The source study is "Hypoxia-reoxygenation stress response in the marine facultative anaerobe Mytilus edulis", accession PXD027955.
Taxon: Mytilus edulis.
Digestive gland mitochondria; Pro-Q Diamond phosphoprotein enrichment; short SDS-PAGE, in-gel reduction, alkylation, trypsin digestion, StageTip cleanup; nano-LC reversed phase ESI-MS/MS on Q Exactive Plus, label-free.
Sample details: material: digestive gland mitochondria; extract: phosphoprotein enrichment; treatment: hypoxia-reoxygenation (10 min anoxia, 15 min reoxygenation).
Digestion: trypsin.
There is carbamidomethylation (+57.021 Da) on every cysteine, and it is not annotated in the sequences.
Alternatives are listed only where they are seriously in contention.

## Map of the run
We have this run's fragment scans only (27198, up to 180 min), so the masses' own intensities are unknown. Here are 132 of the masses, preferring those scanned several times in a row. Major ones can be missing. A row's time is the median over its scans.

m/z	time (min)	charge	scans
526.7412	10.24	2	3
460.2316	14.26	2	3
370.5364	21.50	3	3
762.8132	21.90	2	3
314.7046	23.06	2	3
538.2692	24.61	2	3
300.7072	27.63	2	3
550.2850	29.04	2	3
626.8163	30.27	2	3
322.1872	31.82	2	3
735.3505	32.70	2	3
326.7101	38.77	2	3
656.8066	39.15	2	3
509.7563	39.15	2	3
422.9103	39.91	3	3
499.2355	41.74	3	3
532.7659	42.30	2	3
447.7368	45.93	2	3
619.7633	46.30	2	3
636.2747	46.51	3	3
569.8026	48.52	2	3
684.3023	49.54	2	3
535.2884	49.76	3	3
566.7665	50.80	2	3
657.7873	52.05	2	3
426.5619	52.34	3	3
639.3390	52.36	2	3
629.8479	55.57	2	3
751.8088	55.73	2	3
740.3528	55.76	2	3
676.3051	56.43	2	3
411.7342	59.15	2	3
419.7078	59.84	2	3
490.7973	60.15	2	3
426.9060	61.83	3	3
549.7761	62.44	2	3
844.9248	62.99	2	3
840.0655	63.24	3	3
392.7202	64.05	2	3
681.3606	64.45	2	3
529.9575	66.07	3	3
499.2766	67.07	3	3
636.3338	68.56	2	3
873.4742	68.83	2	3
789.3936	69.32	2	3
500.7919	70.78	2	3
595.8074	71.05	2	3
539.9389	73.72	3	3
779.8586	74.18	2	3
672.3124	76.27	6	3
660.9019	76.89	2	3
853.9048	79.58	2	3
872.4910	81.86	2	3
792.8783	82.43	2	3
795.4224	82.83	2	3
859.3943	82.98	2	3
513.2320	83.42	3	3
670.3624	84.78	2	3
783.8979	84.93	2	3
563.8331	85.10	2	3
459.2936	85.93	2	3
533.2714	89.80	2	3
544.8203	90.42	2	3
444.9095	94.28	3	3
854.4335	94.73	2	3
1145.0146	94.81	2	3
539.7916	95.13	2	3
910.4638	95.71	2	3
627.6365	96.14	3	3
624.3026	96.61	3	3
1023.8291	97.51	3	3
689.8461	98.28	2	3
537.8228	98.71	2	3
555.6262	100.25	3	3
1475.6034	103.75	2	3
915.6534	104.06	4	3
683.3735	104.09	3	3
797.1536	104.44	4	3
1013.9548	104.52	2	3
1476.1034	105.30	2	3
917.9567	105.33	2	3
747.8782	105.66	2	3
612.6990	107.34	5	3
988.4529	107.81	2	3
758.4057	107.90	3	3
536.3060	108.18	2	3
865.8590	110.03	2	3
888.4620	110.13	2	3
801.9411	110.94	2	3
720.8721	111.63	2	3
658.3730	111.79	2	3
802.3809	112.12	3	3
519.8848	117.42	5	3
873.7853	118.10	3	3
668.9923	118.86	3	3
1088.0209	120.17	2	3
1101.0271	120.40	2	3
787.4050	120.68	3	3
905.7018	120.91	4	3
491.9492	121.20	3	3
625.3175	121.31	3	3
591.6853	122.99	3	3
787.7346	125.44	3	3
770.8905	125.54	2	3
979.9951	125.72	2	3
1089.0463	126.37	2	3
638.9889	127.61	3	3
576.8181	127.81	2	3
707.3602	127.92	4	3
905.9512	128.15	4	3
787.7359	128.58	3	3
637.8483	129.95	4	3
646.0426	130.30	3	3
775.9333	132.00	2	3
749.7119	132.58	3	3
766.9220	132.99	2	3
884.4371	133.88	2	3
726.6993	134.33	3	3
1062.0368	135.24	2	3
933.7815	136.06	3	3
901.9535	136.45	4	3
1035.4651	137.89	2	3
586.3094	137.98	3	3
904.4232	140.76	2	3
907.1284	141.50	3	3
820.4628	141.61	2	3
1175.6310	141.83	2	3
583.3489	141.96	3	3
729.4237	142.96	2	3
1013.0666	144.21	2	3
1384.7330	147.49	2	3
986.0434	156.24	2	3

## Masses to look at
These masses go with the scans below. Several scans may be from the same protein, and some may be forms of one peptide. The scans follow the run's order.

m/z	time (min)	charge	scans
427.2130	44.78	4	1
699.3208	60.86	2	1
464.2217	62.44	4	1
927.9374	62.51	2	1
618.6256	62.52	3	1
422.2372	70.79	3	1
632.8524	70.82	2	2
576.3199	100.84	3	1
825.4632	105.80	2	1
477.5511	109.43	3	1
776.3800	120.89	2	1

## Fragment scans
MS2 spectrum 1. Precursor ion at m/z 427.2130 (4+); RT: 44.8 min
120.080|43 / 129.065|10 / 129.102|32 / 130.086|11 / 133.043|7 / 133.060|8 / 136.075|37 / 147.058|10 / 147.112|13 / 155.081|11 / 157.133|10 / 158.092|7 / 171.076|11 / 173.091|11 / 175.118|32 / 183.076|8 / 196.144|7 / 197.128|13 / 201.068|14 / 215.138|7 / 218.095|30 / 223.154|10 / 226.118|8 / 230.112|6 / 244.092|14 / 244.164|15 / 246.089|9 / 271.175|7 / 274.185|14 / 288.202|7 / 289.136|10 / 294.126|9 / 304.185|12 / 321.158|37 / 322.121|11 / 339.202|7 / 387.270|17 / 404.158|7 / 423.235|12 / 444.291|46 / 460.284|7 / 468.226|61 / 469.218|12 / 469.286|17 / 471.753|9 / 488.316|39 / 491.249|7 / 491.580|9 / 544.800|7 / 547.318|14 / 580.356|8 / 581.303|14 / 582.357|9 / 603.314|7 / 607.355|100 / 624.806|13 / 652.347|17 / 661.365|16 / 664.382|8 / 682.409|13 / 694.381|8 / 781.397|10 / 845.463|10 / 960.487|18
Proposed sequence: TDQICKDYGHTIVR - very strong
Protein: Leucine-rich repeat-containing protein 59 (MEDL_29533, A0A8S3SCM0)
Labelled peaks: imm(C(cam)) 133.043, imm(Y) 136.075, y1-17 158.092, y1 175.118, y2 274.185, y5-18(2+) 304.185, y3 387.270, int(CKD) 404.158, y7(2+) 423.235, y4 488.316, y9(2+) 544.800, y10(2+) 624.806, y6-18 664.382, y6 682.409, y7 845.463, y8 960.487

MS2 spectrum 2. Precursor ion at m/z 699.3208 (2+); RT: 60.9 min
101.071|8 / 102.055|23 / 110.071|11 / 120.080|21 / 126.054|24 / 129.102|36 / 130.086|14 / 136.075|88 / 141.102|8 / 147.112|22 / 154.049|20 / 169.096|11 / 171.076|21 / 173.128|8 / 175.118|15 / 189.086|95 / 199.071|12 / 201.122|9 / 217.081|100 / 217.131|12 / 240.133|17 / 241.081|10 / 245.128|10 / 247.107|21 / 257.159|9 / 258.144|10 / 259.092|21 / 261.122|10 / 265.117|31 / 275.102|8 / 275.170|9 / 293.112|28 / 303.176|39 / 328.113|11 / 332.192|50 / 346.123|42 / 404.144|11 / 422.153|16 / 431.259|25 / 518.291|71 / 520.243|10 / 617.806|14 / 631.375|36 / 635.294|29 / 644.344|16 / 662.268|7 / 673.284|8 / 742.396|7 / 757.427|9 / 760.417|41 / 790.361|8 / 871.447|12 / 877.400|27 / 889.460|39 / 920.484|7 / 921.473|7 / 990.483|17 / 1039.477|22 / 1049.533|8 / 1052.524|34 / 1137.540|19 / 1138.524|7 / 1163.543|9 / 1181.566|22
Proposed sequence: SEEYEEISVGQK - strong
Protein: SHANK (MEDL_37135, A0A8S3SQU6)
Labelled peaks: imm(Q) 101.071, imm(E) 102.055, y1-18 129.102, y1-17 130.086, imm(Y) 136.075, y1 147.112, int(IS-28) 173.128, a2 189.086, b2-18 199.071, int(IS) 201.122, b2 217.081, int(EE-18) 241.081, y2-18 257.159, y2-17 258.144, int(EE) 259.092, int(EY-28) 265.117, int(EY-18) 275.102, y2 275.170, int(EY) 293.112, b3-18 328.113, y3 332.192, b3 346.123, int(EEY-18) 404.144, int(EEY) 422.153, y4 431.259, y5 518.291, y6 631.375, y7 760.417, y8-18 871.447, y8 889.460, y9 1052.524, y10-18 1163.543, y10 1181.566
Probable second peptide in the scan: YPFLSKDEDQR, 2+, precursor 699.34. Ions: y1 175.118, b2 261.122, y2 303.176, y5 662.268, y6 790.361, y7 877.400, y8 990.483

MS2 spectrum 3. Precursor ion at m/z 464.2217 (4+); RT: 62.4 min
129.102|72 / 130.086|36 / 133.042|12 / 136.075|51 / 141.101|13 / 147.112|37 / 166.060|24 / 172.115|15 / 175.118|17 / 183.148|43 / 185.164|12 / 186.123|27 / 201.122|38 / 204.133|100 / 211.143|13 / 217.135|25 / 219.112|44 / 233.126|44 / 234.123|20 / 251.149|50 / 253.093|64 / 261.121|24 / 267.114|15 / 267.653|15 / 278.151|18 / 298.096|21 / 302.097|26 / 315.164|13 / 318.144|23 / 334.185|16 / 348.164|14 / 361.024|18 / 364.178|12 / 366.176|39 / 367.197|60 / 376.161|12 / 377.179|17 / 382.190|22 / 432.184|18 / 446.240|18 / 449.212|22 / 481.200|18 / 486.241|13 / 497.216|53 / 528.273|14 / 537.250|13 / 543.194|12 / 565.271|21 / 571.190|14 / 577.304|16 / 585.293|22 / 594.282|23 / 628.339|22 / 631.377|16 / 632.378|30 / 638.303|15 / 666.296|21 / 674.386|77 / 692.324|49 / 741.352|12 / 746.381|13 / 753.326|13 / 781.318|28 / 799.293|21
Proposed sequence: MIHDLDGTCHPIPYGK - very strong
Protein: KMO (MEDL_57438, A0A8S3UJH0)
Labelled peaks: y1-18 129.102, y1-17 130.086, imm(C(cam)) 133.042, imm(Y) 136.075, y1 147.112, y2-18 186.123, y2 204.133, a2 217.135, int(PYG) 318.144, b3-18 364.178, int(IHD) 366.176, y3 367.197, b3 382.190, y4-18 446.240, int(HDLD) 481.200, y8(2+) 486.241, b4 497.216, y14(3+) 537.250, y10(2+) 565.271, y6 674.386

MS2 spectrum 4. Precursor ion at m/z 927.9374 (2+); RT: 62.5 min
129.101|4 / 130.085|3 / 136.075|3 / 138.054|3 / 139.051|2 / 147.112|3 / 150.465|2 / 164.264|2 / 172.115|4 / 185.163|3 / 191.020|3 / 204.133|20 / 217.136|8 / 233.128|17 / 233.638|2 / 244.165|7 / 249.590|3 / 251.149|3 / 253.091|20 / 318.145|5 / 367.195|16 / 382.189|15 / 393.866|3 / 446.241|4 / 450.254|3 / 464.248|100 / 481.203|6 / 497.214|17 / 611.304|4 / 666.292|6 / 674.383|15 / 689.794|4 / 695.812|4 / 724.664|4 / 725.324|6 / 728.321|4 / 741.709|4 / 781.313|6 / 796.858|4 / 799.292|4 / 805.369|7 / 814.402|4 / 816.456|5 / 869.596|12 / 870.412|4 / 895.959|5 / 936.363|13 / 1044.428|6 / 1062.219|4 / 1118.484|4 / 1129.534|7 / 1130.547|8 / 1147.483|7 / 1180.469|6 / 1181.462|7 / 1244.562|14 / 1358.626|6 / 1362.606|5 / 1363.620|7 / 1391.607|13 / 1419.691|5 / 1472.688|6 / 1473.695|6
Proposed sequence: MIHDLDGTCHPIPYGK picked at isotope +1 - very strong
Protein: KMO (MEDL_57438, A0A8S3UJH0)
Labelled peaks: y1-18 129.101, y1-17 130.085, imm(Y) 136.075, y1 147.112, y2 204.133, a2 217.136, int(IH) 251.149, int(HD) 253.091, int(PYG) 318.145, y3 367.195, b3 382.189, y4 464.248, int(HDLD) 481.203, b4 497.214, y6 674.383, b12(2+) 695.812, b6 725.324, y13-17(2+) 728.321, y14-17(2+) 796.858, y14(2+) 805.369, y10 1129.534, y10 M+1 1130.547, y11 1244.562

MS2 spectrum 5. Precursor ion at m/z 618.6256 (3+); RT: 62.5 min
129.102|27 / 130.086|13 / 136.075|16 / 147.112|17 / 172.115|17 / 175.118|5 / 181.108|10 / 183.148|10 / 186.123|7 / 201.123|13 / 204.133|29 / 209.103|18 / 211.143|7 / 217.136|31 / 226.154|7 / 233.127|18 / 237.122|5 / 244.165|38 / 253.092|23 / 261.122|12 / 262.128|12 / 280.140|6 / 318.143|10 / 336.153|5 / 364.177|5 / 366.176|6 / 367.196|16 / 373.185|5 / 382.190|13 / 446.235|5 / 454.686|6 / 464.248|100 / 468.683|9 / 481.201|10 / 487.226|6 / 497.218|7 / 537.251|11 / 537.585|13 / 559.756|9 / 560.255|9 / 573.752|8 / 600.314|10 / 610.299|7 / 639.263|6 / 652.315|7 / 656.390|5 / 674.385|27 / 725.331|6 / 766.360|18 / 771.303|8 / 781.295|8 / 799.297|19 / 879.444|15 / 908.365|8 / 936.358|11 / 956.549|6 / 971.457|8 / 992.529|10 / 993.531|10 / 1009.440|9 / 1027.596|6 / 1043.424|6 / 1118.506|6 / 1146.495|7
Same neutral mass as scan 3, at another charge and at about the same time. Recurring here: scan 3's b3, b4, y1, y2, y3, y6 and y14(3+).
Proposed sequence: MIHDLDGTCHPIPYGK - very strong
Protein: KMO (MEDL_57438, A0A8S3UJH0)
Labelled peaks: y1-18 129.102, y1-17 130.086, imm(Y) 136.075, y1 147.112, y2-18 186.123, y2 204.133, a2 217.136, int(PYG) 318.143, b3-18 364.177, int(IHD) 366.176, y3 367.196, b3 382.190, y4-18 446.235, y4 464.248, int(HDLD) 481.201, b4 497.218, y14(3+) 537.251, y14(3+) M+1 537.585, b5 610.299, y6 674.385, b6 725.331, b9 1043.424

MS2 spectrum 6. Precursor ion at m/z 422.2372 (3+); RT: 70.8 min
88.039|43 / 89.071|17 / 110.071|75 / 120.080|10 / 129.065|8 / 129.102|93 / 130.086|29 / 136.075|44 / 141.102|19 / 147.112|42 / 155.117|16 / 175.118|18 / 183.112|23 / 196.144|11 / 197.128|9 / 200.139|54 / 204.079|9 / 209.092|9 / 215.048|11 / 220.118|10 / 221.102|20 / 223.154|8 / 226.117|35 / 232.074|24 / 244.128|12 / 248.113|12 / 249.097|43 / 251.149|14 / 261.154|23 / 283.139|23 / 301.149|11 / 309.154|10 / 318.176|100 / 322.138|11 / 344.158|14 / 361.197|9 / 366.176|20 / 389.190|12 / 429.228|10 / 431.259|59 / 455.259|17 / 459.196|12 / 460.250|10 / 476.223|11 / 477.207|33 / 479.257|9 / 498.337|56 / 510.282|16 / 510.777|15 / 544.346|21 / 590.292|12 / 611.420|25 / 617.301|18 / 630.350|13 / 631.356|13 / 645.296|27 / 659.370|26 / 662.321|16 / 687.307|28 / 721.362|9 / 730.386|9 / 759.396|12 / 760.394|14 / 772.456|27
Proposed sequence: NLQHLDLLGNK - very strong
Protein: Leucine-rich repeat-containing protein 59 (MEDL_29533, A0A8S3SCM0)
Labelled peaks: imm(D) 88.039, imm(H) 110.071, y1-18 129.102, y1-17 130.086, y1 147.112, a2 200.139, y2-17 244.128, y2 261.154, y3-17 301.149, y3 318.176, int(HLD) 366.176, y4 431.259, y8(2+) 455.259, b4-17 476.223, int(HLDL) 479.257, y9-18(2+) 510.282, y9-17(2+) 510.777, y5 544.346, y6 659.370, b6 721.362, y7 772.456

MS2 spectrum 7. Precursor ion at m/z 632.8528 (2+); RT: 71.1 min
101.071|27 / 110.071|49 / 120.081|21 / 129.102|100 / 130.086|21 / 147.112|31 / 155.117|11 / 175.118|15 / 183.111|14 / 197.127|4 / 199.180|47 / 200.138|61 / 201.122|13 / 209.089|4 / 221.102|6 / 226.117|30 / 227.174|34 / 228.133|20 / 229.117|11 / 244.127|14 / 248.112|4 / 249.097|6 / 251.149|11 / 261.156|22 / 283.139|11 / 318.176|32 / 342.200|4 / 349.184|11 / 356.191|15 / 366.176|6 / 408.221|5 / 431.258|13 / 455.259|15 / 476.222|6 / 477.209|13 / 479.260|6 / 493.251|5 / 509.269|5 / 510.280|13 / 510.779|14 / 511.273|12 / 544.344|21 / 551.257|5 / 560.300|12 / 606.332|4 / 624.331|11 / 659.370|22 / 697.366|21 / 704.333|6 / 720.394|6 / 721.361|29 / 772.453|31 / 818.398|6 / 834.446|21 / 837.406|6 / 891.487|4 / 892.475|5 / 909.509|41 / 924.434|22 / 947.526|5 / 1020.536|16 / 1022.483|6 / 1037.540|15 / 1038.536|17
The same neutral mass as scan 6, in a different charge state and at about the same time. The peaks in common include that scan's y1, y2, y3, y4, y5, y6, y7 and y8(2+).
Proposed sequence: NLQHLDLLGNK - very strong
Protein: Leucine-rich repeat-containing protein 59 (MEDL_29533, A0A8S3SCM0)
Labelled peaks: imm(Q) 101.071, imm(H) 110.071, y1-18 129.102, y1-17 130.086, y1 147.112, int(LL-28) 199.180, a2 200.138, int(LD-28) 201.122, int(LL) 227.174, b2 228.133, int(LD) 229.117, y2-17 244.127, int(HL) 251.149, y2 261.156, y3 318.176, int(LDL) 342.200, b3 356.191, int(HLD) 366.176, y4 431.258, y8(2+) 455.259, b4-17 476.222, int(HLDL) 479.260, b4 493.251, y9-18(2+) 510.280, y9-17(2+) 510.779, y5 544.344, b5 606.332, parent-17(2+) 624.331, y6 659.370, b6-17 704.333, b6 721.361, y7 772.453, b7 834.446, y8-17 892.475, y8 909.509, b8 947.526, y9-17 1020.536

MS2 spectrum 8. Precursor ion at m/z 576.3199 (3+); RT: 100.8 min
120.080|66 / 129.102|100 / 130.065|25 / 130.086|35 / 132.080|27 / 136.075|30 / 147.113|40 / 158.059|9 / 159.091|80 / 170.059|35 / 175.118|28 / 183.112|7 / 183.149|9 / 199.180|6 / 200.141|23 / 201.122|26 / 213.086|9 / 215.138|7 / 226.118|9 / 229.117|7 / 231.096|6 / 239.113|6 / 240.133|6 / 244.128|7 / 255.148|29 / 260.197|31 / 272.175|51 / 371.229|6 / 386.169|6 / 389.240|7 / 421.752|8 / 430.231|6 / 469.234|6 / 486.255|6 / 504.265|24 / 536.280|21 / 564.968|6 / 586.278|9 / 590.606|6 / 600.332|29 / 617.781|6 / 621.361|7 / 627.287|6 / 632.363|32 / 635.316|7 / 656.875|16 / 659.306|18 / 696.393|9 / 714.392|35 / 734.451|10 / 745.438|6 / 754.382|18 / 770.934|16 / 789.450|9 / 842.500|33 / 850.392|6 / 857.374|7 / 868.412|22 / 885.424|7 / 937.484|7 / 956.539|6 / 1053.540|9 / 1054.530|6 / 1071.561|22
Proposed sequence: WLDLKDNPLKDELK - very strong
Protein: Leucine-rich repeat-containing protein 59 (MEDL_29533, A0A8S3SCM0)
Labelled peaks: y1-18 129.102, y1-17 130.086, y1 147.113, imm(W) 159.091, int(LD-28) 201.122, int(LD) 229.117, int(KD) 244.128, y2 260.197, a2 272.175, y3-18 371.229, y3 389.240, y7(2+) 421.752, y4-18 486.255, y4 504.265, y9(2+) 536.280, y10(2+) 600.332, y5 632.363, y11(2+) 656.875, int(PLKDEL) 696.393, y12(2+) 714.392, y6 745.438, b6-17 754.382, y13(2+) 770.934, y7 842.500, b7-17 868.412, y8 956.539, y9-18 1053.540, y9-17 1054.530, y9 1071.561

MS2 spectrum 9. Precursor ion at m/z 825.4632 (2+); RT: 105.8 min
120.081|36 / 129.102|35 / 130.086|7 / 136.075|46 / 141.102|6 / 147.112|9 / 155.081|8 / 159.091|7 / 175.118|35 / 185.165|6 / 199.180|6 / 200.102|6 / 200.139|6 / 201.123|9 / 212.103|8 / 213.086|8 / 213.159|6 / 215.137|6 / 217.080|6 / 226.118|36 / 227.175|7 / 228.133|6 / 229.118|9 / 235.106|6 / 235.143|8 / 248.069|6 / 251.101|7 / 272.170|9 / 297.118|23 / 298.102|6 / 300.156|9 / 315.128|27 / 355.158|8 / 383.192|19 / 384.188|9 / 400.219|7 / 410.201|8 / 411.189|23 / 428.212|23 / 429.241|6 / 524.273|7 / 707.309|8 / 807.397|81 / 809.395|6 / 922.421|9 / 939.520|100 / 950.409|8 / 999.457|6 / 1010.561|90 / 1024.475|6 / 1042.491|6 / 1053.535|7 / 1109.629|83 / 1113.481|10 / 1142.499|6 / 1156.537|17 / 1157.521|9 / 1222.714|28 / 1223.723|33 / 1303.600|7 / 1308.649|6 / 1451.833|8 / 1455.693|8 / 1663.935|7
Proposed sequence: QADLIVAPLTINPER - very strong
Protein: Glutamate [NMDA] receptor subunit 1 (MEDL_30879, A0A8S3S720)
Labelled peaks: y1 175.118, int(IV-28) 185.165, int(LI-28) 199.180, b2 200.102, int(IN-28) 200.139, int(DL-28) 201.123, int(NP) 212.103, int(IV) 213.159, int(LT) 215.137, int(LI) 227.175, int(IN) 228.133, int(DL) 229.118, b3-18 297.118, b3-17 298.102, int(ADL) 300.156, b3 315.128, y3-17 384.188, a4 400.219, b4-18 410.201, b4-17 411.189, b4 428.212, b5-17 524.273, y8 939.520, y9 1010.561, y10 1109.629, y11 1222.714, y11 M+1 1223.723

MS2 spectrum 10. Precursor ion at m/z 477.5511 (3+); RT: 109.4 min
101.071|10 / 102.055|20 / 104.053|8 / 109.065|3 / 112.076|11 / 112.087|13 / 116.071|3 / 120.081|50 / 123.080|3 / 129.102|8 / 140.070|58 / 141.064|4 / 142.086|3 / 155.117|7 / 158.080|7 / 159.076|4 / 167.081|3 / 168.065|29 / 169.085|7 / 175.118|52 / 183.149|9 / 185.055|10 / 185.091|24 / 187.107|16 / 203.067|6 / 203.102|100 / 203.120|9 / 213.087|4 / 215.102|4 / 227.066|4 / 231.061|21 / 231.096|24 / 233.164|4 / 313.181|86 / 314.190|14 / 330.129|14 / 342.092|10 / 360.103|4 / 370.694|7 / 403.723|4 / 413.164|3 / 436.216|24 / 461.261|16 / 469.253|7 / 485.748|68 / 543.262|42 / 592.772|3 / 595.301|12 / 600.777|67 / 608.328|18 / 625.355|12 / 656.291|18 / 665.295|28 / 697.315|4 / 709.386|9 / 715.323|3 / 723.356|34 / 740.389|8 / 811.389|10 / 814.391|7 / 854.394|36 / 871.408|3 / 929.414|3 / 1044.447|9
Proposed sequence: TEDDVMDFFRR - very strong
Protein: KMO (MEDL_57438, A0A8S3UJH0)
Labelled peaks: imm(E) 102.055, imm(M) 104.053, imm(R-17) 112.087, imm(F) 120.081, y1 175.118, int(DV-28) 187.107, int(DD-28) 203.067, a2 203.102, b2-18 213.087, int(DV) 215.102, int(DD) 231.061, b2 231.096, y4(2+) 313.181, y2-17 314.190, int(DDV) 330.129, int(EDD-18) 342.092, int(EDD) 360.103, y5(2+) 370.694, y6(2+) 436.216, y3-17 461.261, y7(2+) 485.748, y8(2+) 543.262, y9(2+) 600.777, y4-17 608.328, y4 625.355, y10-18(2+) 656.291, y10(2+) 665.295, y5-17 723.356, y5 740.389, y6-17 854.394

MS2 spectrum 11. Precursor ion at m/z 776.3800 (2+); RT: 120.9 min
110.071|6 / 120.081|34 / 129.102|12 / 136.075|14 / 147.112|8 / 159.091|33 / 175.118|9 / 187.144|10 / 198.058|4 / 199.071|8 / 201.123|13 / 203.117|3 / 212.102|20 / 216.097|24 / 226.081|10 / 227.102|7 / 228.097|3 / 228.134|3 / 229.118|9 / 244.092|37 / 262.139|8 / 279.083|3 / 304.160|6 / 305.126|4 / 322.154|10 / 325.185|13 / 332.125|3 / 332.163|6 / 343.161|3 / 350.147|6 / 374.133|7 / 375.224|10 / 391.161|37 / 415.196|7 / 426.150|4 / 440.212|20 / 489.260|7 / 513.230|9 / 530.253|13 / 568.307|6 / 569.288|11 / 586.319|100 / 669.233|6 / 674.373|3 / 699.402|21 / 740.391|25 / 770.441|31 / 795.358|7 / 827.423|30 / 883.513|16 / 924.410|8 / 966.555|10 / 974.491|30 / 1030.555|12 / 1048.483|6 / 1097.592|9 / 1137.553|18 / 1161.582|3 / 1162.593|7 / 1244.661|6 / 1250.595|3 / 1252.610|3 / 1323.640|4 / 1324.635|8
Proposed sequence: NEFMM(+15.99)IALPNLDK - very strong
Protein: KMO (MEDL_57438, A0A8S3UJH0)
Labelled peaks: imm(F) 120.081, y1-18 129.102, y1 147.112, int(LD-28) 201.123, int(PN) 212.102, a2 216.097, b2-18 226.081, int(NL) 228.134, int(LD) 229.118, b2 244.092, y2 262.139, int(MM(+15.99)) 279.083, int(LPN) 325.185, int(M(+15.99)IA) 332.163, int(NLD) 343.161, b3-17 374.133, y3 375.224, b3 391.161, int(FMM(+15.99)) 426.150, int(PNLD) 440.212, y4 489.260, y5-18 568.307, y5-17 569.288, y5 586.319, b5 669.233, y6 699.402, y7 770.441, y8 883.513, y9-64 966.555, y9 1030.555, y10-64 1097.592, y10 1161.582, y11-64 1244.661

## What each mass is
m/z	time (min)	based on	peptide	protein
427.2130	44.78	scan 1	TDQICKDYGHTIVR	Leucine-rich repeat-containing protein 59 (A0A8S3SCM0)
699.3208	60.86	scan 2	SEEYEEISVGQK	SHANK (A0A8S3SQU6)
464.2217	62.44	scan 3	MIHDLDGTCHPIPYGK	KMO (A0A8S3UJH0)
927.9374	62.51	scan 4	MIHDLDGTCHPIPYGK picked at isotope +1	KMO (A0A8S3UJH0)
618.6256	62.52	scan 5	MIHDLDGTCHPIPYGK	KMO (A0A8S3UJH0)
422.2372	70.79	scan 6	NLQHLDLLGNK	Leucine-rich repeat-containing protein 59 (A0A8S3SCM0)
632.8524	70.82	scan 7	NLQHLDLLGNK	Leucine-rich repeat-containing protein 59 (A0A8S3SCM0)
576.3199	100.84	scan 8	WLDLKDNPLKDELK	Leucine-rich repeat-containing protein 59 (A0A8S3SCM0)
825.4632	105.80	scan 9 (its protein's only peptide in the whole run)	QADLIVAPLTINPER	Glutamate [NMDA] receptor subunit 1 (A0A8S3S720) (rests on one peptide)
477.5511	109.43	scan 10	TEDDVMDFFRR	KMO (A0A8S3UJH0)
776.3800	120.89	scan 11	NEFMM(+15.99)IALPNLDK	KMO (A0A8S3UJH0)

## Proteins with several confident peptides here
- Scans 1, 6, 7 and 8: 3 peptides of Leucine-rich repeat-containing protein 59 (MEDL_29533, A0A8S3SCM0). These scans cover residues 81-91, 107-120 and 253-266 of its 291 residues.
- Scans 3, 4, 5, 10 and 11: 3 peptides of KMO (MEDL_57438, A0A8S3UJH0). These scans cover residues 85-100, 207-219 and 237-247 of its 385 residues.